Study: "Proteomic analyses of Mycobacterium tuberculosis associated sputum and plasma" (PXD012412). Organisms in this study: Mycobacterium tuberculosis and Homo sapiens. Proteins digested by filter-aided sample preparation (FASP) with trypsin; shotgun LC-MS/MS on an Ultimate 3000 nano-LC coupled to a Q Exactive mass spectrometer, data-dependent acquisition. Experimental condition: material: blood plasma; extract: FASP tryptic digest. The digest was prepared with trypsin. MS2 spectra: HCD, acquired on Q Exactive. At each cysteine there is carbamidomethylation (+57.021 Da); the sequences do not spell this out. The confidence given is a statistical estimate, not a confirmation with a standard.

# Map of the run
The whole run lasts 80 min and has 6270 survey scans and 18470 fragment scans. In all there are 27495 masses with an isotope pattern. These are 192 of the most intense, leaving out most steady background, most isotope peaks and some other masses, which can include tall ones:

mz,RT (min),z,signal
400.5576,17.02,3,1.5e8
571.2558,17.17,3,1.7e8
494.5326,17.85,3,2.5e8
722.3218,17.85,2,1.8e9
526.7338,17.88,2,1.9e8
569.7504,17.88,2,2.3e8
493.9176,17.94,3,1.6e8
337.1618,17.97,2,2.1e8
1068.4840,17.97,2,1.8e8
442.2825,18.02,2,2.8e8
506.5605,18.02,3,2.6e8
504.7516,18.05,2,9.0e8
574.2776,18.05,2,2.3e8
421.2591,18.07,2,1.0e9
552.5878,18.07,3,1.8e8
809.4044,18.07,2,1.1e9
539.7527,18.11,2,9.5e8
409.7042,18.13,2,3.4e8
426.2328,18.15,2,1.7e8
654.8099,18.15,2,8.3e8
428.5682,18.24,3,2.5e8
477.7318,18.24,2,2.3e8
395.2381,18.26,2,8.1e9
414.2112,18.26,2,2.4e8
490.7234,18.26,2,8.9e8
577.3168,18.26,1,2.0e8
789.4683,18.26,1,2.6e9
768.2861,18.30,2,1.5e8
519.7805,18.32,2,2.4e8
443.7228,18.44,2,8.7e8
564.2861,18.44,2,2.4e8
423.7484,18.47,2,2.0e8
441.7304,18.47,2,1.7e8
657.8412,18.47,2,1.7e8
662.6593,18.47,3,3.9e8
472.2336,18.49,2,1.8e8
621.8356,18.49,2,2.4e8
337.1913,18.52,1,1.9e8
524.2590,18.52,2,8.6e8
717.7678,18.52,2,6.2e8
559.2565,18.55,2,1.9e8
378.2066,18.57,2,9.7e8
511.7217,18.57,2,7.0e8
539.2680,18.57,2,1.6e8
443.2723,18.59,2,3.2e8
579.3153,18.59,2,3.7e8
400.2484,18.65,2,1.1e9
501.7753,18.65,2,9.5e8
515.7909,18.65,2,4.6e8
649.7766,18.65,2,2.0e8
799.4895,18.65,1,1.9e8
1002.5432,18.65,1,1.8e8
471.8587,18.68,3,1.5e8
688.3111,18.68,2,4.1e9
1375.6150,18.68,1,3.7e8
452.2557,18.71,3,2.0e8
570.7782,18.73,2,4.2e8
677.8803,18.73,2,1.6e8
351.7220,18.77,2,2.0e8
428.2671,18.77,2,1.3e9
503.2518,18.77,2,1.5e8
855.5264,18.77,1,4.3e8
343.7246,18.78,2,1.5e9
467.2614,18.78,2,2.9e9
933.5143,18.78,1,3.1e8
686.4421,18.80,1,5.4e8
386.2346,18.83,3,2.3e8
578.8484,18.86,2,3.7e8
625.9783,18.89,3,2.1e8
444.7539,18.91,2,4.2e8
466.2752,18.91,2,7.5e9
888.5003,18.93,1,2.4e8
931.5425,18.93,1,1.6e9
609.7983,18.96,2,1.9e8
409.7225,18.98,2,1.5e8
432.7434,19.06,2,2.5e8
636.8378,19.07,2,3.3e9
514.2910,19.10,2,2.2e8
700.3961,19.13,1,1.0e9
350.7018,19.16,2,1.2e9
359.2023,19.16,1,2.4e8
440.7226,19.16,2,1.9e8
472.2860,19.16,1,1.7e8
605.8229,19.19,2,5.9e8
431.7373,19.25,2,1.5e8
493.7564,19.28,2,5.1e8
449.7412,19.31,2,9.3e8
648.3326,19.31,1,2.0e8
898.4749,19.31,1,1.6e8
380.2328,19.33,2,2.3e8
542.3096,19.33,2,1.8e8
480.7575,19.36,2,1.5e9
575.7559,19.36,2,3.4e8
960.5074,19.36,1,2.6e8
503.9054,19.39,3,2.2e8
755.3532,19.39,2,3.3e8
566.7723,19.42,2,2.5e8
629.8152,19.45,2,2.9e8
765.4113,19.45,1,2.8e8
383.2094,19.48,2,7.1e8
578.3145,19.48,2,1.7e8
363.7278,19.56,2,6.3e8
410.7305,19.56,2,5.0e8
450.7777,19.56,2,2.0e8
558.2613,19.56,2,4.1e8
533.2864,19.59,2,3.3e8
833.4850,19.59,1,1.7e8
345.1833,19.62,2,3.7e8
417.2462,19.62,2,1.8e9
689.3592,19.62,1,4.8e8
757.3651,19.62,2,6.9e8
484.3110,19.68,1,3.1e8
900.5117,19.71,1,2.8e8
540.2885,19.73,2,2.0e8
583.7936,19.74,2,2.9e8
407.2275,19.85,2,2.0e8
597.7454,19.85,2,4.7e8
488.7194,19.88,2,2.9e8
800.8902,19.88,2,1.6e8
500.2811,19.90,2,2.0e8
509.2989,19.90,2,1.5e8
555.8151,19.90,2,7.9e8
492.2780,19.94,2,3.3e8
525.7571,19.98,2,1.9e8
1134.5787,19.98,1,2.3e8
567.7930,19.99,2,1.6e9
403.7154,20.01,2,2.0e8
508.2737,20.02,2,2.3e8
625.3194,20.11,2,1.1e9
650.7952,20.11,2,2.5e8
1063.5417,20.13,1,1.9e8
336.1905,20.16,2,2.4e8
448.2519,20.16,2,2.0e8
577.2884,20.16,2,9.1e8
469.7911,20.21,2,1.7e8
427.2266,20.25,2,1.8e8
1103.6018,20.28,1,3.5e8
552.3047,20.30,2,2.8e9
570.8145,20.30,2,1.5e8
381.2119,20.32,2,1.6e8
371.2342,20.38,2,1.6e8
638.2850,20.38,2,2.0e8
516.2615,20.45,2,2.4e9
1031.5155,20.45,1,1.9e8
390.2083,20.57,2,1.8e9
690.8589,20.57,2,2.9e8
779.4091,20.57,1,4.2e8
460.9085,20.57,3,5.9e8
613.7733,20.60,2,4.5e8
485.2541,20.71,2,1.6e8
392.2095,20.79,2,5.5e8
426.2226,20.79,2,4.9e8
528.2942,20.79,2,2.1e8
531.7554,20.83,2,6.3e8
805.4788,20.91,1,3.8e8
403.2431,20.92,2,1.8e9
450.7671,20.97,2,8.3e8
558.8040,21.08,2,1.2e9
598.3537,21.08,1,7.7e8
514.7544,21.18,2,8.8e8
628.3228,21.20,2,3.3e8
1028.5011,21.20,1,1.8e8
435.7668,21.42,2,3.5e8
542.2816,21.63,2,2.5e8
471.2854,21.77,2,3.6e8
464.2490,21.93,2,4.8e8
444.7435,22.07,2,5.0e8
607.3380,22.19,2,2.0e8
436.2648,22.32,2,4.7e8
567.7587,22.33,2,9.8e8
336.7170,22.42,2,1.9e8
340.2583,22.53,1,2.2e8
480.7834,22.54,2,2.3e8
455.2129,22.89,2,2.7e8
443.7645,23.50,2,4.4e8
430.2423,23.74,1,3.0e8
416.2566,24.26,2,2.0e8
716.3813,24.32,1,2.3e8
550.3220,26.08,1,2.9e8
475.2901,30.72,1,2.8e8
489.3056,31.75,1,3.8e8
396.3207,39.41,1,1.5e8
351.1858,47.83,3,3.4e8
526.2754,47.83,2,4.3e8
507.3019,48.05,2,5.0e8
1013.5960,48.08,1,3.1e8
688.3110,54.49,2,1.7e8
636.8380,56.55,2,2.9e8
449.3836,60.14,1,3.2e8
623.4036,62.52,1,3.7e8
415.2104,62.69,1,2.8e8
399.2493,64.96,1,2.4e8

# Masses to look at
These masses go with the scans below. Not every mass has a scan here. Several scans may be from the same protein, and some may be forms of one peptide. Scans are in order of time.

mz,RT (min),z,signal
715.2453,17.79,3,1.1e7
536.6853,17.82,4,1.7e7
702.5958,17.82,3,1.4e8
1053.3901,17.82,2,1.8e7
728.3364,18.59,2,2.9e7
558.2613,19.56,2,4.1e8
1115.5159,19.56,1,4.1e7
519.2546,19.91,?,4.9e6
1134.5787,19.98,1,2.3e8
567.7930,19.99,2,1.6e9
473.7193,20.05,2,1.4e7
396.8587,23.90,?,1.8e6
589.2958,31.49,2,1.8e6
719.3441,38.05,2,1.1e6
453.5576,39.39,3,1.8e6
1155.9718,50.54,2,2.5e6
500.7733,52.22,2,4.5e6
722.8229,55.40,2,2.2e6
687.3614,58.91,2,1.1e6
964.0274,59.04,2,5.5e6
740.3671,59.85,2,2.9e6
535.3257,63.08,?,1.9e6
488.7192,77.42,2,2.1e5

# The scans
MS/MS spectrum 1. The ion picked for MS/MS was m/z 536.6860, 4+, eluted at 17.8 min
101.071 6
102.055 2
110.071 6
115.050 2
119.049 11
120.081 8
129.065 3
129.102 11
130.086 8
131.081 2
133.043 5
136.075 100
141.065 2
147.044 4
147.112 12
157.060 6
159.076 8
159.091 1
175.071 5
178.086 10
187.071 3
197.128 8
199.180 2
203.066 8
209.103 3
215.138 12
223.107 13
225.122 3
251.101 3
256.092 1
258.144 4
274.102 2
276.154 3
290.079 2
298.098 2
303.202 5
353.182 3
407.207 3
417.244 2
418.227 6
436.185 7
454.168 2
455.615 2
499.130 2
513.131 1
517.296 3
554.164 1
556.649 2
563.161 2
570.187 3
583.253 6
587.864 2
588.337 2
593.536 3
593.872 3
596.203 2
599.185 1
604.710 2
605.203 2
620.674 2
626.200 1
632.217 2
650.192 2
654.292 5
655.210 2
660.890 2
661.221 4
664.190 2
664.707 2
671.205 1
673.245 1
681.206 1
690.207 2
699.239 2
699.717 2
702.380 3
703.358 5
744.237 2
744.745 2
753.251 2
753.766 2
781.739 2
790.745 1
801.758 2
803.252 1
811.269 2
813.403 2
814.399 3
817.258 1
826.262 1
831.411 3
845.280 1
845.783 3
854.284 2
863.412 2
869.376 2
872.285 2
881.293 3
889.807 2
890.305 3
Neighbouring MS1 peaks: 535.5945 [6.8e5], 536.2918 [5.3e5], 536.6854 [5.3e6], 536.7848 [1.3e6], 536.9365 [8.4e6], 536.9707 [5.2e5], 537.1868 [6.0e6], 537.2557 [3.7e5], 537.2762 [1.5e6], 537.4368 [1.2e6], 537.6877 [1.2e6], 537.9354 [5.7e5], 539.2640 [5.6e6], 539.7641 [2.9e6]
Ion assignments: y1 +K 147.112 | y2 +E 276.154 | y3 +C 436.185 | y4 +F 583.253 | y5 +A 654.292 | y7 +SQ 869.376 | y10^2 +GE(+37.95)D 604.710 | y11^2 +H 673.245 | y12^2 +C 753.251 | y14^2 +SD 854.284 | y15^2 +A 889.807 | y15^3 593.536 | y17^3 +SD 660.890 | b2 +YS 251.101 | y1-18 129.102 | y1-17 130.086 | y2-18 258.144 | y10-17^2 596.203 | y12-17^2 744.745 | y13-18^2 801.758 | y14-18^2 845.280 | y15-17^2 881.293 | a2 223.107 | internal AS-28 131.081 | internal AS-18 141.065 | internal AS 159.076 | internal SD-28 175.071 | internal DA 187.071 | internal SD 203.066 | internal SDA-18 256.092 | internal SDA 274.102 | internal CE 290.079 | internal CH 298.098 | imm Q 101.071 | imm E 102.055 | imm H 110.071 | imm F 120.081 | imm C(cam) 133.043 | imm Y 136.075 | y15^3 iso1 593.872 | y17^3 iso1 661.221 | y15^2 iso1 890.305
Plausible peptides:
1) YSDASDCHGEDSQAFCEK and a calcium ion in place of two protons (+37.947 Da), position not fixed by the fragments (fairly high, 90%)

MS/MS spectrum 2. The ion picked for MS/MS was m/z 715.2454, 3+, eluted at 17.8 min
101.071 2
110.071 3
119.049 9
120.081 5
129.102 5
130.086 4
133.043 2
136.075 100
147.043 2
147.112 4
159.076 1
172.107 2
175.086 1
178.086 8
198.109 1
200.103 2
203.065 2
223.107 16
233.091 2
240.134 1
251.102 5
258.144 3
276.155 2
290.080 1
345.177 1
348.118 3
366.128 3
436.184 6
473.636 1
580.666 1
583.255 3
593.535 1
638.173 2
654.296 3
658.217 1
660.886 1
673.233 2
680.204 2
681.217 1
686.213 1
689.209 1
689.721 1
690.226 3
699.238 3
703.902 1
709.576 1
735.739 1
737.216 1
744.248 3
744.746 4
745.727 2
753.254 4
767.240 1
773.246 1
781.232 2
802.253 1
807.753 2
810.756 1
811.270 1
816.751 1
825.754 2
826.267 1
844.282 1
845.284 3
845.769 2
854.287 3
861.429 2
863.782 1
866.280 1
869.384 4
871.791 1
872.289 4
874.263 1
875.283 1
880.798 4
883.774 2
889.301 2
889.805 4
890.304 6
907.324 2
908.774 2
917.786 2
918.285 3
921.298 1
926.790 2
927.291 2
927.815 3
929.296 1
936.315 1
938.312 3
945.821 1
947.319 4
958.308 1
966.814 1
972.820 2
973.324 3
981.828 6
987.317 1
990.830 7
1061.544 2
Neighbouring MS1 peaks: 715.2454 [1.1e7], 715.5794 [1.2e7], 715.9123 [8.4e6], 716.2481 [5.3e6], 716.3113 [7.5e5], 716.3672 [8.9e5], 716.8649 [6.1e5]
Same neutral mass as scan 1, in a different charge state and at about the same time. The peaks in common include scan 1's y4, y5, y7, y11^2, y12^2, y14^2, y15^2 and y15^3.
Ion assignments: y1 +K 147.112 | y2 +E 276.155 | y3 +C 436.184 | y4 +F 583.255 | y5 +A 654.296 | y7 +SQ 869.384 | y11^2 673.233 | y12^2 +C 753.254 | y13^2 +D 810.756 | y14^2 +S 854.287 | y15^2 +A 889.805 | y15^3 593.535 | y16^2 +D 947.319 | y17^2 +S 990.830 | b2 +YS 251.102 | b3 +D 366.128 | b8 936.315 | b10^2 +GE(+37.95) 580.666 | b11^2 +D 638.173 | b13^2 +SQ 745.727 | b14^2 +A 781.232 | y1-18 129.102 | y1-17 130.086 | y2-18 258.144 | y12-18^2 744.248 | y12-17^2 744.746 | y13-17^2 802.253 | y14-18^2 845.284 | y15-18^2 880.798 | y16-18^2 938.312 | y17-18^2 981.828 | b2-18 233.091 | b3-18 348.118 | b13-17^2 737.216 | b15-18^2 845.769 | a2 223.107 | prec-17^3 709.576 | internal AS 159.076 | internal QA-28 172.107 | internal QA 200.103 | internal SD 203.065 | internal CE 290.080 | imm Q 101.071 | imm H 110.071 | imm F 120.081 | imm C(cam) 133.043 | imm Y 136.075 | y15^2 iso1 890.304
Plausible peptides:
1) YSDASDCHGEDSQAFCEK + a calcium ion in place of two protons (+37.947 Da) (site open) (fairly high, 90%)

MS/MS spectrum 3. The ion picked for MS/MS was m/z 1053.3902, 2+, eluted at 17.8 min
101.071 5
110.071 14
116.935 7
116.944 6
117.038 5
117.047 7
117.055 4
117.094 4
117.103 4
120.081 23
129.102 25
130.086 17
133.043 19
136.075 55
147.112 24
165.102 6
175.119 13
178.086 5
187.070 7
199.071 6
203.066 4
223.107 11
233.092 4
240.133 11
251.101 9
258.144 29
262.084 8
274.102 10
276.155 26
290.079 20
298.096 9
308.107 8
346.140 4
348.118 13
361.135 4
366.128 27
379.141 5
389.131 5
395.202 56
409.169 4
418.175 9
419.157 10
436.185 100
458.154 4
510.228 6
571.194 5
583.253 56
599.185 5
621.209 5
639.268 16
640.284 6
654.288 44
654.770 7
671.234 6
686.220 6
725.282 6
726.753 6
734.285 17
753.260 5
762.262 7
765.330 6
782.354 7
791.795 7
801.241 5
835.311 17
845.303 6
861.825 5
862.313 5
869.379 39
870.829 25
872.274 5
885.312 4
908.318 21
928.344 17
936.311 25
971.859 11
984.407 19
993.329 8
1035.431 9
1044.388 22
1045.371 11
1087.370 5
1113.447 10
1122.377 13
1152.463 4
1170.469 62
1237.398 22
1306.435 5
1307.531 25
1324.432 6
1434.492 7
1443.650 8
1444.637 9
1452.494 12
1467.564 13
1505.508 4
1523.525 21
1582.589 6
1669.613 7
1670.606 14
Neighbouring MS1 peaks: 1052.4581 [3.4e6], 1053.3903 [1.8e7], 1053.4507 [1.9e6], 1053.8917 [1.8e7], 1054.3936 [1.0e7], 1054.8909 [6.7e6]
Compared with scan 2, this peptide measures about 37.95 Da lighter. The peaks in common include scan 2's b3, b8, y1, y2, y3, y4, y5 and y7. Shifted by that mass, divided by the ion's charge: scan 2's b13^2 to 726.753, b14^2 to 762.262, y12^2 to 734.285, y13^2 to 791.795, y14^2 to 835.311.
Ion assignments: y1 +K 147.112 | y2 +E 276.155 | y3 +C 436.185 | y4 +F 583.253 | y5 +A 654.288 | y6 +Q 782.354 | y7 +S 869.379 | y8 +D 984.407 | y9 +E 1113.447 | y10 +G 1170.469 | y11 +H 1307.531 | y12 +C 1467.564 | y12^2 734.285 | y13 +D 1582.589 | y13^2 791.795 | y14 +S 1669.613 | y14^2 835.311 | y15^2 +A 870.829 | y16^2 +D 928.344 | y17^2 +S 971.859 | b2 +YS 251.101 | b3 +D 366.128 | b8 936.311 | b9 +G 993.329 | b10 +E 1122.377 | b11 +D 1237.398 | b12 +S 1324.432 | b13 +Q 1452.494 | b13^2 726.753 | b14 +A 1523.525 | b14^2 762.262 | b15 +F 1670.606 | y1-18 129.102 | y1-17 130.086 | y2-18 258.144 | y3-18 418.175 | y10-18 1152.463 | y12-18^2 725.282 | y15-18^2 861.825 | y15-17^2 862.313 | b2-18 233.092 | b3-18 348.118 | b4-18 419.157 | b6-18 621.209 | b13-18 1434.492 | b14-18 1505.508 | b14-18^2 753.260 | a2 223.107 | a8 908.318 | prec-18^2 1044.388 | internal DA 187.070 | internal SD 203.066 | internal CE-28 262.084 | internal SDA 274.102 | internal CE 290.079 | internal CH 298.096 | internal FC 308.107 | internal SDAS 361.135 | internal AFC 379.141 | internal DASD 389.131 | imm Q 101.071 | imm H 110.071 | imm F 120.081 | imm C(cam) 133.043 | imm Y 136.075
Plausible peptides:
1) YSDASDCHGEDSQAFCEK (high, 99%)

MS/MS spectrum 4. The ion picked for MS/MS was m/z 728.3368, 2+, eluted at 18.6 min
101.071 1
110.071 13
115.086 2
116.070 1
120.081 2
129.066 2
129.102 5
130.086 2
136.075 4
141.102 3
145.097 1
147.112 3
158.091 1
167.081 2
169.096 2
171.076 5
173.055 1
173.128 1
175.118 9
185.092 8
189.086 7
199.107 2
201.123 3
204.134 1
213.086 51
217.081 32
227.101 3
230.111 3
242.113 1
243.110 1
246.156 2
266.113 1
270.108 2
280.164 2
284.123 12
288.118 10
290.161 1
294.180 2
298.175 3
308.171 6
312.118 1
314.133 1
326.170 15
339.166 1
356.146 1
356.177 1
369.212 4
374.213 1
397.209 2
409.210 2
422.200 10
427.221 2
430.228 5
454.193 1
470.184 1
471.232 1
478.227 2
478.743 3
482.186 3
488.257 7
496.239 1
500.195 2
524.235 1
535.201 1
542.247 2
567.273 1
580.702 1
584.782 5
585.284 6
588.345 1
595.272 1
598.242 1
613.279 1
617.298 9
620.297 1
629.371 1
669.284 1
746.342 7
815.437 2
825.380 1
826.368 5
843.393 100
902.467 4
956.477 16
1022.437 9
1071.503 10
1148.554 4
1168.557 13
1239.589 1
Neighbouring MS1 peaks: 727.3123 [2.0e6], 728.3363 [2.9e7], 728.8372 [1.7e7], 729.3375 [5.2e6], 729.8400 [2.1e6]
Ion assignments: y1 +R 175.118 | y2 +A 246.156 | y3 +Q 374.213 | y4 +N 488.257 | y5 +E 617.298 | y6 +E 746.342 | y7 +P 843.393 | y7^2 422.200 | y8 +L 956.477 | y8^2 478.743 | y9 +D 1071.503 | y10 +P 1168.557 | y10^2 584.782 | y11 +A 1239.589 | y11^2 620.297 | b2 +TD 217.081 | b3 +A 288.118 | b5 +PD 500.195 | b6 +L 613.279 | y1-17 158.091 | y4-17 471.232 | y7-18 825.380 | y7-17 826.368 | b3-18 270.108 | b5-18 482.186 | b6-18 595.272 | a2 189.086 | a6 585.284 | internal AP-28 141.102 | internal AP 169.096 | internal PD-28 185.092 | internal PE-28 199.107 | internal PD 213.086 | internal PE 227.101 | internal NQ 243.110 | internal DAP 284.123 | internal PDL 326.170 | internal PEE 356.146 | internal APDL 397.209 | internal PEEN 470.184 | internal PEENQ 598.242 | internal PEENQA 669.284 | imm Q 101.071
Plausible peptides:
1) TDAPDLPEENQAR (high, 99%)

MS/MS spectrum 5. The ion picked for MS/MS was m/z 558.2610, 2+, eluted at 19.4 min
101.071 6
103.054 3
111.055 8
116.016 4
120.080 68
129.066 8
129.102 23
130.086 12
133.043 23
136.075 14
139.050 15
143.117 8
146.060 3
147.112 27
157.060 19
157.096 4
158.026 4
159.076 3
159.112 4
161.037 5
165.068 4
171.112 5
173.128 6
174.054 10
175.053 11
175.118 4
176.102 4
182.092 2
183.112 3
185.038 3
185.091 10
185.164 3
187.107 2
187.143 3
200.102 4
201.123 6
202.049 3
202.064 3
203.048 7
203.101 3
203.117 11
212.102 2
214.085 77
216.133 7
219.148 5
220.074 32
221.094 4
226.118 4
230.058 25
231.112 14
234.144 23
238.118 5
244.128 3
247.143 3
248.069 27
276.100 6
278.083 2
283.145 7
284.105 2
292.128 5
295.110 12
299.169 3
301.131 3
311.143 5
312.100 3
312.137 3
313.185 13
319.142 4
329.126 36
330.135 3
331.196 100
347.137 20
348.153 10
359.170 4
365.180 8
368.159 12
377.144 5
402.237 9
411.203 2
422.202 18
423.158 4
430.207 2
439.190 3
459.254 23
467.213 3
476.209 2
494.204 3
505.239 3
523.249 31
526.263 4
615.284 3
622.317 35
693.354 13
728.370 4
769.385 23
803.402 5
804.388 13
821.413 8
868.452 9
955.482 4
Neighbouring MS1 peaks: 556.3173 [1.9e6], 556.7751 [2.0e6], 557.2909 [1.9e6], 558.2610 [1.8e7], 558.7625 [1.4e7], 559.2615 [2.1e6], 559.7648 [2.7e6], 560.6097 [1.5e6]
Ion assignments: y1 +K 147.112 | y2 +S 234.144 | y3 +P 331.196 | y4 +A 402.237 | y5 +G 459.254 | y6 +Y 622.317 | y7 +F 769.385 | y8 +V 868.452 | y9 +S 955.482 | b2 +CS 248.069 | b3 +V 347.137 | b4 +F 494.204 | y1-18 129.102 | y1-17 130.086 | y2-18 216.133 | y3-18 313.185 | b2-18 230.058 | b3-18 329.126 | a1 133.043 | a2 220.074 | a3 319.142 | internal GA-28 101.071 | internal GA 129.066 | internal PS-28 157.096 | internal SV-28 159.112 | internal PS 185.091 | internal SV 187.107 | internal VF-28 219.148 | internal GAP 226.118 | internal VF 247.143 | internal YGA 292.128 | internal FYG 368.159 | imm F 120.080 | imm Y 136.075
Plausible peptides:
1) CSVFYGAPSK (high, 99%)

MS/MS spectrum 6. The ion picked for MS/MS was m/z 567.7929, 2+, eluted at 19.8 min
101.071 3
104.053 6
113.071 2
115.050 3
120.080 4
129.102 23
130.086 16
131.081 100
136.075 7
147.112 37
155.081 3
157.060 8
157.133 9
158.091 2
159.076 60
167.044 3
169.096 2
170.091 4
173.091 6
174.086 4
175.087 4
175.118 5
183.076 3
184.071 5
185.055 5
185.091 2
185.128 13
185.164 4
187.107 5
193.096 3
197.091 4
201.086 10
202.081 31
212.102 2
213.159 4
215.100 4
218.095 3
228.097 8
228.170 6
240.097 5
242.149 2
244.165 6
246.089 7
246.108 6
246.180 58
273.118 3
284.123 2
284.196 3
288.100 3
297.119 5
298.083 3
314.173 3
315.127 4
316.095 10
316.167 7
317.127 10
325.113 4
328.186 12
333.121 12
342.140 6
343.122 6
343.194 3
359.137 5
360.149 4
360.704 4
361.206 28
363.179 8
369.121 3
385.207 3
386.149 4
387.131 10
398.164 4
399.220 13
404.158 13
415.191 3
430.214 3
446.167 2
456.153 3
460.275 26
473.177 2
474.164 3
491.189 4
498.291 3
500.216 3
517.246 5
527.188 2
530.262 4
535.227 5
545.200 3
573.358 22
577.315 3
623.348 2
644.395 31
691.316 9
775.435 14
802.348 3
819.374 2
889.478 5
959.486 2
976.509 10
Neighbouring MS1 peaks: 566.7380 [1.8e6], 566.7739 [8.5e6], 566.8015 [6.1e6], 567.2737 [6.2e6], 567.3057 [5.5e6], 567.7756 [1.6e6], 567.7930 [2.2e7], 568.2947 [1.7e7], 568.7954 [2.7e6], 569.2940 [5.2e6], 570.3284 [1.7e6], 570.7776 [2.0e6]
Ion assignments: y1 +K 147.112 | y2 +V 246.180 | y3 +D 361.206 | y4 +V 460.275 | y5 +I 573.358 | y6 +A 644.395 | y7 +M 775.435 | y8 +N 889.478 | y9 +S 976.509 | b2 +SA 159.076 | b3 +S 246.108 | b4 +N 360.149 | b5 +M 491.189 | y1-18 129.102 | y1-17 130.086 | y2-18 228.170 | y3-18 343.194 | y9-17 959.486 | b3-18 228.097 | b4-18 342.140 | b4-17 343.122 | b5-18 473.177 | b5-17 474.164 | b6-17 545.200 | a2 131.081 | internal AI-28 157.133 | internal SN-28 174.086 | internal SN-18 184.071 | internal AI 185.128 | internal IV-28 185.164 | internal VD-28 187.107 | internal SN 202.081 | internal IV 213.159 | internal VD 215.100 | internal NM-28 218.095 | internal NM 246.089 | internal ASN 273.118 | internal AIV 284.196 | internal MAI 316.167 | internal NMA 317.127 | internal IVD 328.186 | internal SNM 333.121 | internal AIVD 399.220 | internal ASNM 404.158 | imm M 104.053
Plausible peptides:
1) SASNMAIVDVK (high, 99%)
Further peaks fit a co-eluting peptide: EALQGVGDMGR [z=2] - y1 175.118 | b2 201.086 | b3 314.173 | y3 363.179 | y5 535.227 | y7 691.316 | y8 819.374

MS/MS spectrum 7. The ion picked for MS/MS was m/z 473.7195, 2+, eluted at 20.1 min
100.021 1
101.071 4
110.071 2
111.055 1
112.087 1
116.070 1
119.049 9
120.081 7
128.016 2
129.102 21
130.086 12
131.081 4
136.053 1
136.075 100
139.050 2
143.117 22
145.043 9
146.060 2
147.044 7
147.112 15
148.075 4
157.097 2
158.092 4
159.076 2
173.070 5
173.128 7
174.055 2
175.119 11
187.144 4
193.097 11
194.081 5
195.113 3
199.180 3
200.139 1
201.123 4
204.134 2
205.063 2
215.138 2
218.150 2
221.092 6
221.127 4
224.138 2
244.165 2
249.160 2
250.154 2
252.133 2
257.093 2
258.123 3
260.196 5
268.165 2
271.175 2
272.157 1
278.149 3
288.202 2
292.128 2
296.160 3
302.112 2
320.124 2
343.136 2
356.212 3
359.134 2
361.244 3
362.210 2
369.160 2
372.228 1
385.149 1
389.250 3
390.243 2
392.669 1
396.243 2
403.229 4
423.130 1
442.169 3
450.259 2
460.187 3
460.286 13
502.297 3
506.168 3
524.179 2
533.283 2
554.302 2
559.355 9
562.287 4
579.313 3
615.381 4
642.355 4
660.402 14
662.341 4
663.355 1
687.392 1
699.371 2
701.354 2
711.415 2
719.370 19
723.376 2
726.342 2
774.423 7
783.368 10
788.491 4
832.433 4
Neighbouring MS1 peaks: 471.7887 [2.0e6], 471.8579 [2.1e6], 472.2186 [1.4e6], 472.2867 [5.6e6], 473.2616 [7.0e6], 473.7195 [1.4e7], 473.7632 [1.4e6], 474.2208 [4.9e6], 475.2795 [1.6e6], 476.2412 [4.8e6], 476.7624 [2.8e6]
Ion assignments: y1 +K 147.112 | y2 +I 260.196 | y3 +T 361.244 | y4 +W(+31.99) 579.313 | y5 +M(+15.99) 726.342 | y6 +G 783.368 | b2 +YG 221.092 | y1-18 129.102 | y1-17 130.086 | y4-17 562.287 | y6-64 719.370 | a2 193.097 | internal GM(+15.99)W(+31.99) 423.130 | internal GM(+15.99)W(+31.99)T 524.179 | imm Y 136.075
Plausible peptides:
1) YGM(+15.99)W(+31.99)TIK (medium, 75%)

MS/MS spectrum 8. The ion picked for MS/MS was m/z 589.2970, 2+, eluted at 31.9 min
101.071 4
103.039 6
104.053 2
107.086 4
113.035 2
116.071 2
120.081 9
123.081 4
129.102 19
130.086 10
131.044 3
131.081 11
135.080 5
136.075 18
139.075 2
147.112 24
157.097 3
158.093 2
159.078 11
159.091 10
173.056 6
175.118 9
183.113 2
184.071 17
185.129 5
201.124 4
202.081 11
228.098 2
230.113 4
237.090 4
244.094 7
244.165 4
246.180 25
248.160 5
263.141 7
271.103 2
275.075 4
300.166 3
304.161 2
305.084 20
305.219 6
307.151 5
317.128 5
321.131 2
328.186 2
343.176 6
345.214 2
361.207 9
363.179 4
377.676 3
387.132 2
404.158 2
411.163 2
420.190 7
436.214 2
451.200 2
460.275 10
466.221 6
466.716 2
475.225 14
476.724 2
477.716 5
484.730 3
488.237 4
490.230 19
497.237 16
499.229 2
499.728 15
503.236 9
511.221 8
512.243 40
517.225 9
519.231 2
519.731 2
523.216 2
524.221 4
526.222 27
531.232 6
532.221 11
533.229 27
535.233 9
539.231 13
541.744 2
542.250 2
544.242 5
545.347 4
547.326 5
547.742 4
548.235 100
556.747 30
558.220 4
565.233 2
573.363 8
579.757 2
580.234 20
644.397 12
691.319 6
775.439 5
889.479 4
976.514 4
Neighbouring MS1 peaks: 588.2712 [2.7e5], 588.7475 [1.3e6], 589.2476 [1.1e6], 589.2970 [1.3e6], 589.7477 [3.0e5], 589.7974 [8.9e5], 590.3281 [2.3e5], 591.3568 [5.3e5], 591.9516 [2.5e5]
Compared with scan 6, the neutral mass is about 43.01 Da heavier. The peaks in common include scan 6's y2, y3, y4, y5, y6, y7, y8 and y9. Moved by the same mass: scan 6's b2 to 202.081.
Ion assignments: y1 +K 147.112 | y2 +V 246.180 | y3 +D 361.207 | y4 +V 460.275 | y5 +I 573.363 | y6 +A 644.397 | y7 +M 775.439 | y8 +N 889.479 | y9 +S 976.514 | b1 +(+43.01)-S 131.044 | b2 +A 202.081 | y1-18 129.102 | y1-17 130.086 | b2-18 184.071 | b3-18 271.103 | imm M 104.053
Plausible peptides:
1) (+43.01)-SASNMAIVDVK (fairly high, 90%)

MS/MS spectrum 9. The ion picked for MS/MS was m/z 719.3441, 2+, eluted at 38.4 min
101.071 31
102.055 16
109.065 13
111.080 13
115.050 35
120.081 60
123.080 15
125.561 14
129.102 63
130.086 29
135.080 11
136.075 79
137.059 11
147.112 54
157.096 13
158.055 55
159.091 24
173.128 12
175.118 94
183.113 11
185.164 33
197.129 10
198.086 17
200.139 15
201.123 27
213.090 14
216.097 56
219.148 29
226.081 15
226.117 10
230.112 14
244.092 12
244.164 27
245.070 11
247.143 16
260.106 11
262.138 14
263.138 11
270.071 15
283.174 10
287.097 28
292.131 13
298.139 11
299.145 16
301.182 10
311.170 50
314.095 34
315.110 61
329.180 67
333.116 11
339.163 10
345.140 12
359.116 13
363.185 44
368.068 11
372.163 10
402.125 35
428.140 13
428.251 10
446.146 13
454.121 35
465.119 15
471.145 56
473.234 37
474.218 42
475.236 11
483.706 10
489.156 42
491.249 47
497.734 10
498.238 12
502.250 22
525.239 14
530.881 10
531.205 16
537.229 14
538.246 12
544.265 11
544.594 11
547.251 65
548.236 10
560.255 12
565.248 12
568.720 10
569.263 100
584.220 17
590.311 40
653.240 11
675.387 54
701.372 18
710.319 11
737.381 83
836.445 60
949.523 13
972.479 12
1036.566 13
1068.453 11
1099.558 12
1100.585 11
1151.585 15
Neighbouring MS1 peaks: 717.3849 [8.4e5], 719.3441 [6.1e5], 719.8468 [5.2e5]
Ion assignments: y1 +K 147.112 | y2 +D 262.138 | y3 +T 363.185 | y4 +Q 491.249 | y5 +V 590.311 | y6 +F 737.381 | y7 +V 836.445 | y8 +L 949.523 | y9 +S 1036.566 | y10 +D 1151.585 | b1 +(+43.01)-N 158.055 | b2 +E 287.097 | b3 +D 402.125 | b4 +S 489.156 | y1-18 129.102 | y1-17 130.086 | y4-18 473.234 | y4-17 474.218 | b2-17 270.071 | b4-18 471.145 | b5-18 584.220 | internal VQT-18 311.170 | internal VQT 329.180 | internal QTD 345.140 | imm Q 101.071 | imm E 102.055 | imm F 120.081
Plausible peptides:
1) (+43.01)-NEDSLVFVQTDK (fairly high, 90%)

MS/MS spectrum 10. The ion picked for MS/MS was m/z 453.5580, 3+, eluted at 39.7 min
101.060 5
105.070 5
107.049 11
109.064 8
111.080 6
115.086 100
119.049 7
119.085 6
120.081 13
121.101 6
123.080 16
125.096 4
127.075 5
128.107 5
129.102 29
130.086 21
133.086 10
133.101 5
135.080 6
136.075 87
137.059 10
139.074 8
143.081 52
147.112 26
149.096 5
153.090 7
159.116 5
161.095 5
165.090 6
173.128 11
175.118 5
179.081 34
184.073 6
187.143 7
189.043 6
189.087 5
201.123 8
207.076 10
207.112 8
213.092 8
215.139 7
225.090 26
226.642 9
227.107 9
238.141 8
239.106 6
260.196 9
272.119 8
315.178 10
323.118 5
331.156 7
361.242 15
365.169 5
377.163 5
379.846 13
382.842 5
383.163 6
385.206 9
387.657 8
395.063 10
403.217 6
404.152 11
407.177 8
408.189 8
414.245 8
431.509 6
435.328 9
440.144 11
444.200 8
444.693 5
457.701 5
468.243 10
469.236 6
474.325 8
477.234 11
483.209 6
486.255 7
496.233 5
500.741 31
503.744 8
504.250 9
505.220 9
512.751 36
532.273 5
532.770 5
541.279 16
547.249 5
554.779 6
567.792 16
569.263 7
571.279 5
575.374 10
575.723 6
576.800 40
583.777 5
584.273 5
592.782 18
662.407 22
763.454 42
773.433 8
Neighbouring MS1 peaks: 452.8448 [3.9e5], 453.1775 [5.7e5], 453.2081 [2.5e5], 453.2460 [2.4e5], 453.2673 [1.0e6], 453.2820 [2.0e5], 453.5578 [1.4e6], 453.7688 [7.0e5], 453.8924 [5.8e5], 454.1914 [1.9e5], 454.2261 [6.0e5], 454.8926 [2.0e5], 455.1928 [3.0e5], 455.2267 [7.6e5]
Ion assignments: no ion series assigned
Plausible peptides: unidentified

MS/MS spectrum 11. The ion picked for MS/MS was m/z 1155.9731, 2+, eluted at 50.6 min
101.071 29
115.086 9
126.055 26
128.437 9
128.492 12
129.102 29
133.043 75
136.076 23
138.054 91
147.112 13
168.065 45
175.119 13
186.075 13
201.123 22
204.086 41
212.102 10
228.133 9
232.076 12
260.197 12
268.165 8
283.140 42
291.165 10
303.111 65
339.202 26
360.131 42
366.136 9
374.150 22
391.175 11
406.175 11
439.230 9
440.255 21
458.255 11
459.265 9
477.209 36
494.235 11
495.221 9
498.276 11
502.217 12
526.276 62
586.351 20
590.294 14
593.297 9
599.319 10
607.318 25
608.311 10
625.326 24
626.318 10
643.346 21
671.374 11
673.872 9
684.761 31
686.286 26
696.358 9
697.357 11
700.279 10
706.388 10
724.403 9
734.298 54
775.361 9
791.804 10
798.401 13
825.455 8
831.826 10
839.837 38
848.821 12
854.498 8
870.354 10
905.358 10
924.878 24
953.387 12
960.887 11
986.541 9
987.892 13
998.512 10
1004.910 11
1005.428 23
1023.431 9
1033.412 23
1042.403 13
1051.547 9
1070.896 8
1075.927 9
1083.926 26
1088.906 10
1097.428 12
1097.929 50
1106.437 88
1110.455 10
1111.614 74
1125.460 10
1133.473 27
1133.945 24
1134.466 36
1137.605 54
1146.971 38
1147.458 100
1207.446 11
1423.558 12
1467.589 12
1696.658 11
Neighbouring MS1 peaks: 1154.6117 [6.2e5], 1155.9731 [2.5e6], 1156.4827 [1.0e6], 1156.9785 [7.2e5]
Ion assignments: y3 +CQV 406.175 | y10 1207.446 | y12 +FL 1467.589 | y14 +ND 1696.658 | b3 +AAC 303.111 | b4 +A 374.150 | y2-18 228.133 | a2 115.086 | prec-18^2 1146.971 | prec-17^2 1147.458 | imm Q 101.071 | imm C(cam) 133.043 | imm Y 136.076
Plausible peptides:
1) AACAQLNDFLQEYGTQGCQV with a calcium ion in place of two protons (+37.947 Da); the site is not settled (low, 40%)

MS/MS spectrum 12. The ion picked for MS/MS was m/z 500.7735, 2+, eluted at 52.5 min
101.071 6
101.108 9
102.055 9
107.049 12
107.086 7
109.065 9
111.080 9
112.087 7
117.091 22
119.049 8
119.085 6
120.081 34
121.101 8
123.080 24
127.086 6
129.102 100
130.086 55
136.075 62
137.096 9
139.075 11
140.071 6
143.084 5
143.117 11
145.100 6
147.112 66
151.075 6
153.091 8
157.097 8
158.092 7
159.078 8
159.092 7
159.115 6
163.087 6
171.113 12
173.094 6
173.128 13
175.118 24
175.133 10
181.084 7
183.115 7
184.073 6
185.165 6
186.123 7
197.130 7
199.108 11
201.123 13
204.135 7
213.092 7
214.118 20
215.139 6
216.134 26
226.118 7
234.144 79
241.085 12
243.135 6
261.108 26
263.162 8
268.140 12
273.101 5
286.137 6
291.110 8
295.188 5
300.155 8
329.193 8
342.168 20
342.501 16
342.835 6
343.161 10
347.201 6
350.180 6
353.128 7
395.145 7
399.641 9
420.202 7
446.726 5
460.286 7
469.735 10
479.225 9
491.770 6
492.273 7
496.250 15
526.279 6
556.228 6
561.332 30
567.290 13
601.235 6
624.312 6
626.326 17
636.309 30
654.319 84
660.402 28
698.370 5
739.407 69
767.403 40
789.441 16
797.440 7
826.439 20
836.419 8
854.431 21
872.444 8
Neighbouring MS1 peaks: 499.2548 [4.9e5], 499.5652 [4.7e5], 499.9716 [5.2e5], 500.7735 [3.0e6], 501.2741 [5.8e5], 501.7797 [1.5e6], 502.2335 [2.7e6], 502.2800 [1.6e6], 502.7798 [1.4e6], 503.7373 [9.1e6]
Ion assignments: y1 +K 147.112 | y2 +S 234.144 | b2 +(-17.03)-QR 268.140 | b4 +VE 496.250 | b5 +A 567.290 | b6 +S 654.319 | b7 +I 767.403 | b8 +S 854.431 | y1-18 129.102 | y1-17 130.086 | y2-18 216.134 | b3-17 350.180 | b4-17 479.225 | b6-18 636.309 | b8-18 836.419 | a6 626.326 | a7 739.407 | a8 826.439 | prec-18^2 491.770 | internal VEA 300.155 | imm Q 101.071 | imm K 101.108 | imm E 102.055 | imm R-17 112.087 | prec-18^2 iso1 492.273
Plausible peptides:
1) (-17.03)-QRVEASISK (high, 99%)

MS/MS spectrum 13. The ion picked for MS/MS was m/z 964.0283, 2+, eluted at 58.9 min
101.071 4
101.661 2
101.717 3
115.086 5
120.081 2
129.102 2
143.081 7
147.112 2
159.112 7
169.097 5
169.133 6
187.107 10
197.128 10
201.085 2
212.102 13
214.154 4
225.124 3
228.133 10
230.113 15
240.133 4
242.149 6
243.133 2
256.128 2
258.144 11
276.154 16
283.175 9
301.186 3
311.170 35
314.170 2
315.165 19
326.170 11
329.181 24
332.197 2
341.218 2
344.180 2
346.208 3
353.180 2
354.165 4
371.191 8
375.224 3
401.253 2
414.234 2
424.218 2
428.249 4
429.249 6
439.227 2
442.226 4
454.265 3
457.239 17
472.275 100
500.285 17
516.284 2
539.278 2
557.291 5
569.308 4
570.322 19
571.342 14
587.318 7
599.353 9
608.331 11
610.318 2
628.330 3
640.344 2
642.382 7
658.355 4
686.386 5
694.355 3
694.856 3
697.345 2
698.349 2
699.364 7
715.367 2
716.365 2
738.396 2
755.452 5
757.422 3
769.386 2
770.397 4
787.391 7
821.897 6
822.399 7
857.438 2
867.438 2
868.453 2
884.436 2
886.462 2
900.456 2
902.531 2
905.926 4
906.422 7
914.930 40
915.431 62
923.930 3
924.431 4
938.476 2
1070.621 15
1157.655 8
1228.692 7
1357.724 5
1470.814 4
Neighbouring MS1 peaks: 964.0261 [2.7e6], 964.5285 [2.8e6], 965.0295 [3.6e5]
Ion assignments: y1 +K 147.112 | y2 +E 276.154 | y3 +V 375.224 | y4 +P 472.275 | y5 +V 571.342 | y6 +A 642.382 | y8 +FL 902.531 | y10 +PA 1070.621 | y11 +S 1157.655 | y12 +A 1228.692 | y13 +E 1357.724 | y14 +L 1470.814 | b1 +(+43.01)-V 143.081 | b2 +S 230.113 | b3 +V 329.181 | b4 +Q 457.239 | b5 +L 570.322 | b6 +E 699.364 | b7 +A 770.397 | b8 +S 857.438 | y1-18 129.102 | y2-18 258.144 | y4-18 454.265 | b2-18 212.102 | b3-18 311.170 | b4-18 439.227 | a1 115.086 | a3 301.186 | internal SV-28 159.112 | internal PA 169.097 | internal VP-28 169.133 | internal SV 187.107 | internal VP 197.128 | internal EA 201.085 | internal QL-28 214.154 | internal LE-18 225.124 | internal VQ 228.133 | internal QL 242.149 | internal LE 243.133 | internal ASP 256.128 | internal LEA 314.170 | internal SVQ 315.165 | internal PVE 326.170 | internal AFL 332.197 | internal VQL 341.218 | internal QLE-18 353.180 | internal QLE 371.191 | internal SVQL 428.249 | internal PAFL 429.249 | internal QLEA 442.226 | internal PAFLA 500.285 | internal PAFLAV 599.353 | imm Q 101.071 | imm F 120.081
Plausible peptides:
1) (+43.01)-VSVQLEASPAFLAVPVEK (fairly high, 90%)

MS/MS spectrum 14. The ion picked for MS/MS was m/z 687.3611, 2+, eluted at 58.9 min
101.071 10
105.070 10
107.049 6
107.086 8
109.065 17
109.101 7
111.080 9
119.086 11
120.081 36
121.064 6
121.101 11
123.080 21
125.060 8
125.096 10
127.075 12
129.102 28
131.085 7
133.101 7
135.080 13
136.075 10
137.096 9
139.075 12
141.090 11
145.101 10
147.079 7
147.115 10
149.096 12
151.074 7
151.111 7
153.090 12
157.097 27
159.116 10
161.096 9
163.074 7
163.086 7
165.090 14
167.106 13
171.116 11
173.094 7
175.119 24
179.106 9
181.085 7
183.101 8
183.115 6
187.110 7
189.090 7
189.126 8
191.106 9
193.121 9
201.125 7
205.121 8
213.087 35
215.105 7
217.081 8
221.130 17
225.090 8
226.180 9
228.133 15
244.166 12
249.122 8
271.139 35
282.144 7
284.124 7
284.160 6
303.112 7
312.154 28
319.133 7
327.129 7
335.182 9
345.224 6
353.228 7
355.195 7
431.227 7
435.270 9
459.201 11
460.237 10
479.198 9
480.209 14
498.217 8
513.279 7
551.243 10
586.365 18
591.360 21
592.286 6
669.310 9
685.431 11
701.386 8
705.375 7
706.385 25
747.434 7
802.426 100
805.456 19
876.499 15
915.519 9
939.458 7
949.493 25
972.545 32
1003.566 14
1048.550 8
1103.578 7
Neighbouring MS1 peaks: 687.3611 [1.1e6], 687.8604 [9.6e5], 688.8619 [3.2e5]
Ion assignments: y1 +R 175.119 | y3 +GL 345.224 | y5 +LQ 586.365 | y6 +D 701.386 | y8 +IT 915.519 | y9 +G 972.545 | y10 +M 1103.578 | b1 +(+43.01)-L 157.097 | b2 +N 271.139 | b4 +MG 459.201 | a1 129.102 | internal NMG 303.112 | imm Q 101.071
Plausible peptides:
1) (+43.01)-LNMGITDLQGLR (fairly high, 85%)

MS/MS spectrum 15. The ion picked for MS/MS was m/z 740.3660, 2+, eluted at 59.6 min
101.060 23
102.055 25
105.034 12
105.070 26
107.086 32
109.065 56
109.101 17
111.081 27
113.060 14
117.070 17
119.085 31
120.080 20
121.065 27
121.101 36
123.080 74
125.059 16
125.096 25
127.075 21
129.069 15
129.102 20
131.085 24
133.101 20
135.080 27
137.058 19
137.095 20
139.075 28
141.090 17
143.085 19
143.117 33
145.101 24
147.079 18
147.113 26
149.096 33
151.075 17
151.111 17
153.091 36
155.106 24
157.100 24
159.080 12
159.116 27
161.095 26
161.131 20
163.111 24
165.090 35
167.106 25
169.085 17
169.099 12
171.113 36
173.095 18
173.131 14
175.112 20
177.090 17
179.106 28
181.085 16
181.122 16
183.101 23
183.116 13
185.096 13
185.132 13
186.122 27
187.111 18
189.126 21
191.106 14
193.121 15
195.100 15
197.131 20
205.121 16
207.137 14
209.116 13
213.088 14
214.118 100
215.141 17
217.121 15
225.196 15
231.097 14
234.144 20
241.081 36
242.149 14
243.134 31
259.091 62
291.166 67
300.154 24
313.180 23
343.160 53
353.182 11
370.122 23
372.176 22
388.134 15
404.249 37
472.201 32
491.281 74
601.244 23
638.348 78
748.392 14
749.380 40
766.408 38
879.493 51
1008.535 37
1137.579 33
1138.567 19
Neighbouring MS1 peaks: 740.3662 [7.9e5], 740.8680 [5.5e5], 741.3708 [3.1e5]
Ion assignments: y1 +K 147.113 | y2 +S 234.144 | y3 +G 291.166 | y4 +L 404.249 | y5 +S 491.281 | y6 +F 638.348 | y7 +Q 766.408 | y8 +L 879.493 | y9 +E 1008.535 | y10 +E 1137.579 | b2 +(+43.01)-GL 214.118 | b3 +E 343.160 | b4 +E 472.201 | b5 +E 601.244 | y1-18 129.102 | y2-17 217.121 | y7-18 748.392 | y7-17 749.380 | a2 186.122 | internal EEE-18 370.122 | internal LEE 372.176 | internal EEE 388.134 | imm E 102.055 | imm F 120.080
Plausible peptides:
1) (+43.01)-GLEEELQFSLGSK (fairly high, 85%)

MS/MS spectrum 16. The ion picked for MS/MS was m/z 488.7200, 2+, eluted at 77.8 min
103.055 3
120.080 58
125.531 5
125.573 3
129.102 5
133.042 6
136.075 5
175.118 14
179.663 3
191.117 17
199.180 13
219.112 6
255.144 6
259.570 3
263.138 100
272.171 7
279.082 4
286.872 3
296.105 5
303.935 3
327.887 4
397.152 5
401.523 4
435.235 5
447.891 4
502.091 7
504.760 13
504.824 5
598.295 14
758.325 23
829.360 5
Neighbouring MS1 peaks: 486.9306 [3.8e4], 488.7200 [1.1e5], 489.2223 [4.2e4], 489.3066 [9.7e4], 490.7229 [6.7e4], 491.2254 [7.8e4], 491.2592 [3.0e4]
Ion assignments: y1 +R 175.118 | y2 +P 272.171 | y3 +Y 435.235 | y4 +Y 598.295 | y5 +C 758.325 | y6 +A 829.360 | b2 +FA 219.112 | y2-17 255.144 | a2 191.117 | imm F 120.080 | imm C(cam) 133.042 | imm Y 136.075
Plausible peptides:
1) FACYYPR (high, 99%)

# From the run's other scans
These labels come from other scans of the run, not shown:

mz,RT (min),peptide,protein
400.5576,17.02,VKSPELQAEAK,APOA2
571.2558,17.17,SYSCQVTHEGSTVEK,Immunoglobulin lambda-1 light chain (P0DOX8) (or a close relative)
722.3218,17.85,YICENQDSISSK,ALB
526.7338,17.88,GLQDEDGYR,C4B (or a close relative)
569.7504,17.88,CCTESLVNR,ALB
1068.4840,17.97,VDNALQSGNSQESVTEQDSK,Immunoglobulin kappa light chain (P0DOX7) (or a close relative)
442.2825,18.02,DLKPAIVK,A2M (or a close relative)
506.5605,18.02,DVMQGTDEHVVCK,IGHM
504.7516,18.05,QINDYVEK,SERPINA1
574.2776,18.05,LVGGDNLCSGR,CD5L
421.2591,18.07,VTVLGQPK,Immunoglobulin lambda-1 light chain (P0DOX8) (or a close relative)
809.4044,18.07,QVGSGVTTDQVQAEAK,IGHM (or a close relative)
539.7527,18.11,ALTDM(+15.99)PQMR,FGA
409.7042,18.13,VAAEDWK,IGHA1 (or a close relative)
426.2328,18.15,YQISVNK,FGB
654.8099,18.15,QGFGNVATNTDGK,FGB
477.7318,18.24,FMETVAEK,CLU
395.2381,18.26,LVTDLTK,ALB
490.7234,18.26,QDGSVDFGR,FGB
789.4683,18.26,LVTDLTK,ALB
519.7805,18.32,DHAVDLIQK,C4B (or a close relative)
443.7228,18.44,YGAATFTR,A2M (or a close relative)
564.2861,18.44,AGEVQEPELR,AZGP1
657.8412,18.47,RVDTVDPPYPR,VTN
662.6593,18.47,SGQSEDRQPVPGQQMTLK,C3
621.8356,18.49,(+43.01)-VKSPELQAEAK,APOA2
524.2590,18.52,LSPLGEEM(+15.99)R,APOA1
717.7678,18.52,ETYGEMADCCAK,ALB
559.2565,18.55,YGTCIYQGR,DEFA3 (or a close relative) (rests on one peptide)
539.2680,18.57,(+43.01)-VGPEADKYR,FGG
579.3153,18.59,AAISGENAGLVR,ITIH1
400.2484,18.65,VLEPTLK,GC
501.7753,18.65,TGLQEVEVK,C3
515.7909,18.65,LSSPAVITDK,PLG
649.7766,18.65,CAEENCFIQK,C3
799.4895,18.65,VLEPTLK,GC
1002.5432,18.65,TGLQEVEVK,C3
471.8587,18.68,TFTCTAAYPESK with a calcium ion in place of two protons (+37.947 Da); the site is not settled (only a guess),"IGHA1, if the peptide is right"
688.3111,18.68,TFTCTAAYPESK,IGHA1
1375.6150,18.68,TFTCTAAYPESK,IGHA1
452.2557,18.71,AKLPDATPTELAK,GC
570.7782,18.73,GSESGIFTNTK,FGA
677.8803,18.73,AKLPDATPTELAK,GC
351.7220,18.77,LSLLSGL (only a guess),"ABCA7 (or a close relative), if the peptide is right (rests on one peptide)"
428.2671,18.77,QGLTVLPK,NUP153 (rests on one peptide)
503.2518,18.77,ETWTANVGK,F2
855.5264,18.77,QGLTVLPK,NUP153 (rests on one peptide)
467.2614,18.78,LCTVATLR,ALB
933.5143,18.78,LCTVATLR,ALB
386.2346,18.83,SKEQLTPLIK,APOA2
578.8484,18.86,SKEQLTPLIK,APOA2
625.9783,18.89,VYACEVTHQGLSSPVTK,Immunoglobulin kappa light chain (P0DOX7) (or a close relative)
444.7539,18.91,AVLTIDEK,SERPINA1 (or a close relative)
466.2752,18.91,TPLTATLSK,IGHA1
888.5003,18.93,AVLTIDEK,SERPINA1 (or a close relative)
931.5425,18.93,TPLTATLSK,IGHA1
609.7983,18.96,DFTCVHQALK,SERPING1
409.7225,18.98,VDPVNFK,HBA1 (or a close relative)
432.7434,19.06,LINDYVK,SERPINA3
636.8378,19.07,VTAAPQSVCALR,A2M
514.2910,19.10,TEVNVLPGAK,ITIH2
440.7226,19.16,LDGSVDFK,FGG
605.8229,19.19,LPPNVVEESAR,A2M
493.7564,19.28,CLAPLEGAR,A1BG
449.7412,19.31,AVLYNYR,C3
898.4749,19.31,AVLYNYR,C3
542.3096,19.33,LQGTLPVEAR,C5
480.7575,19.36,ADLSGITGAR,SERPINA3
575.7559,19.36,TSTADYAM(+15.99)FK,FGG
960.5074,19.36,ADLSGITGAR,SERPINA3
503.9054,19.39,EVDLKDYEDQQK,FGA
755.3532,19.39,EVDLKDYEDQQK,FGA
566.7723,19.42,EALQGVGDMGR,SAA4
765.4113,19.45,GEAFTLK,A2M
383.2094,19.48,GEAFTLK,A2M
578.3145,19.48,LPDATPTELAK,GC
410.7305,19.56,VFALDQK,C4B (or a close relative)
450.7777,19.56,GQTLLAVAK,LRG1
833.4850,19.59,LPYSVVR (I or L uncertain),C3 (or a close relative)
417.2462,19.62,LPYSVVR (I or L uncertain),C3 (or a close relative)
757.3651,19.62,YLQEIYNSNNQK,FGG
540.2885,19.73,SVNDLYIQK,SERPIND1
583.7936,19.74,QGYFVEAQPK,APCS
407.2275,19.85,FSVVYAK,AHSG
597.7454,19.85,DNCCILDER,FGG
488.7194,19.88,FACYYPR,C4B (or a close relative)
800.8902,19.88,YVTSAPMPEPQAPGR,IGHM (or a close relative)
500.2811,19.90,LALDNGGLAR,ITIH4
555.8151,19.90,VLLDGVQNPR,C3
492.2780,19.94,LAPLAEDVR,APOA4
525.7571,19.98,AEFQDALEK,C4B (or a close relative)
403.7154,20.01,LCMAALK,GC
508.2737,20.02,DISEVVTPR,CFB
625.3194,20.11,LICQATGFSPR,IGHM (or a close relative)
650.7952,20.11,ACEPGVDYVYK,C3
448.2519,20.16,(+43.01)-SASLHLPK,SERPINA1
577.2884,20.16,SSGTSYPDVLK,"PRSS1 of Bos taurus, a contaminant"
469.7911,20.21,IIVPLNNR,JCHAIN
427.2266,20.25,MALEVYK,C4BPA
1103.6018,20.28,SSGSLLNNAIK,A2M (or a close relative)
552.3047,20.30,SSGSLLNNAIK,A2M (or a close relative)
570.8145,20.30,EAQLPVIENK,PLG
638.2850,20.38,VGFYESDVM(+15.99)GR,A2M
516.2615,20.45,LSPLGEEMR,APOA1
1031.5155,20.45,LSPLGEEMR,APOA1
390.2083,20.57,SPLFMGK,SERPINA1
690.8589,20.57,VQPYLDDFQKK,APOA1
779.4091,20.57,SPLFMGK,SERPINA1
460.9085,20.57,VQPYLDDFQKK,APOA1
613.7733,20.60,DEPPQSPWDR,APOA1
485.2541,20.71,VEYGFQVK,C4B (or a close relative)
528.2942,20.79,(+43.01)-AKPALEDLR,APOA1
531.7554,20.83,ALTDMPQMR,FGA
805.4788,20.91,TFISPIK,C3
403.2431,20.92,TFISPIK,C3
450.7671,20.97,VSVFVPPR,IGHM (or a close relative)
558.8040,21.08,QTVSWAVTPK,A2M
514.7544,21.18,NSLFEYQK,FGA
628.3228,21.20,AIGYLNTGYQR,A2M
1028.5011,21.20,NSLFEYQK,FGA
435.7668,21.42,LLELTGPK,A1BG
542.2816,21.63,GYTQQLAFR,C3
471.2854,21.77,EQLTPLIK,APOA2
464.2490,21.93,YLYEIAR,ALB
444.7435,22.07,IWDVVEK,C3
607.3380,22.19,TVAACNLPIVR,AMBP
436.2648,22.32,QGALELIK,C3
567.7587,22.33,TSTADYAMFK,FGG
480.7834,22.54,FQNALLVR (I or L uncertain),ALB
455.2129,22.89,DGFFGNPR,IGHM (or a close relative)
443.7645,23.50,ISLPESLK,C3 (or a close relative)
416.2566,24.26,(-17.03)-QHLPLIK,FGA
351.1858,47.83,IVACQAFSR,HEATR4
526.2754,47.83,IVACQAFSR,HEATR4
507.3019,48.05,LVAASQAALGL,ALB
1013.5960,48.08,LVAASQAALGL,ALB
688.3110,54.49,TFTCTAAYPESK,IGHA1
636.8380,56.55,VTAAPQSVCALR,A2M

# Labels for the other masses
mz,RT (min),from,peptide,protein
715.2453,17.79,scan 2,"YSDASDCHGEDSQAFCEK and a calcium ion in place of two protons (+37.947 Da), position not fixed by the fragments",A2M
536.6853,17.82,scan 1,"YSDASDCHGEDSQAFCEK, carrying a calcium ion in place of two protons (+37.947 Da) at an undetermined site",A2M
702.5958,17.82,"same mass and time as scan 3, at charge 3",YSDASDCHGEDSQAFCEK,A2M
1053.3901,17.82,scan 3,YSDASDCHGEDSQAFCEK,A2M
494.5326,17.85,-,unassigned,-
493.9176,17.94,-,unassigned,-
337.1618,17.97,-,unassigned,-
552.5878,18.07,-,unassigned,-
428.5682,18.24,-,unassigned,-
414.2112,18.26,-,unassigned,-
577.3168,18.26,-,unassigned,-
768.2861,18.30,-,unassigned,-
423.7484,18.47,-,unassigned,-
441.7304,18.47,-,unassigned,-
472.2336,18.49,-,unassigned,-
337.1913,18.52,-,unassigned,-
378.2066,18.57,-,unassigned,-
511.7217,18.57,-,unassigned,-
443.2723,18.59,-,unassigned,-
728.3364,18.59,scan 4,TDAPDLPEENQAR,C5
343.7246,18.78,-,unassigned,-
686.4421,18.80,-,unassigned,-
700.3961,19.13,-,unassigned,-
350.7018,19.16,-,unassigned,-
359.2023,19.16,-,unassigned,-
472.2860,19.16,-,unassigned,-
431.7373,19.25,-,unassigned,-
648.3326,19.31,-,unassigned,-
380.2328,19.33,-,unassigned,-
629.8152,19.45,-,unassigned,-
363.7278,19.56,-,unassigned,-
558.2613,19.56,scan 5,CSVFYGAPSK,C4B (or a close relative)
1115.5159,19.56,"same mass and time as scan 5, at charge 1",CSVFYGAPSK,C4B (or a close relative)
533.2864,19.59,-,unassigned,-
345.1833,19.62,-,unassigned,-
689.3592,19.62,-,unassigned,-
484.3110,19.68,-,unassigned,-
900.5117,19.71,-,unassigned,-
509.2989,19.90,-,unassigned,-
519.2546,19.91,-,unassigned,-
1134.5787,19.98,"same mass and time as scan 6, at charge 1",SASNMAIVDVK,A2M
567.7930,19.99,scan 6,SASNMAIVDVK,A2M
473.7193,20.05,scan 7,YGM(+15.99)W(+31.99)TIK (uncertain),"C5, if the peptide is right"
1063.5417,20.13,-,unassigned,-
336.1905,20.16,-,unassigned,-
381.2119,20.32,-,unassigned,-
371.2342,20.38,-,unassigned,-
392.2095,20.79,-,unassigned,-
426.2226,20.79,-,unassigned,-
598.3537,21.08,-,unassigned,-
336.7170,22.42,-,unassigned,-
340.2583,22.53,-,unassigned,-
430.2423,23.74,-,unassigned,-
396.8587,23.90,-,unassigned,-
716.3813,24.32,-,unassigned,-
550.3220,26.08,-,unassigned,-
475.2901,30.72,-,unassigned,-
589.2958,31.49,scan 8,(+43.01)-SASNMAIVDVK,A2M
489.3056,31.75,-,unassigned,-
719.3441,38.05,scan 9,(+43.01)-NEDSLVFVQTDK,A2M
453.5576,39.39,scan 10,unassigned,-
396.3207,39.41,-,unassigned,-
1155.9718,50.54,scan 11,AACAQLNDFLQEYGTQGCQV with a calcium ion in place of two protons (+37.947 Da) (unlocalised) (only a guess),"C4B (or a close relative), if the peptide is right"
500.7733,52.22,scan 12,(-17.03)-QRVEASISK,C4B (or a close relative)
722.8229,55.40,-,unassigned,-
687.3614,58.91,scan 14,(+43.01)-LNMGITDLQGLR,C4B (or a close relative)
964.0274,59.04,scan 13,(+43.01)-VSVQLEASPAFLAVPVEK,A2M
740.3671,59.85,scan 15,(+43.01)-GLEEELQFSLGSK,C4B (or a close relative)
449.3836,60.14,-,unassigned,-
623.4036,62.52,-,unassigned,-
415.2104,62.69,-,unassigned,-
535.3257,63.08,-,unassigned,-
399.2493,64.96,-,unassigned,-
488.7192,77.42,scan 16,FACYYPR,C4B (or a close relative)

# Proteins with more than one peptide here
- Scans 1, 2, 3, 6, 8, 9 and 13: 4 peptides of Alpha-2-macroglobulin (A2M, P01023). These scans cover residues 124-135, 272-289, 824-841 and 1374-1384 of its 1474 residues.
- Scans 5, 12, 14, 15 and 16: 5 peptides of Complement C4-B (C4B, P0C0L5). These scans cover residues 326-337, 1166-1174, 1353-1365, 1566-1575 and 1616-1622 of its 1744 residues. Each could also come from a close relative. Scan 11 may belong here too.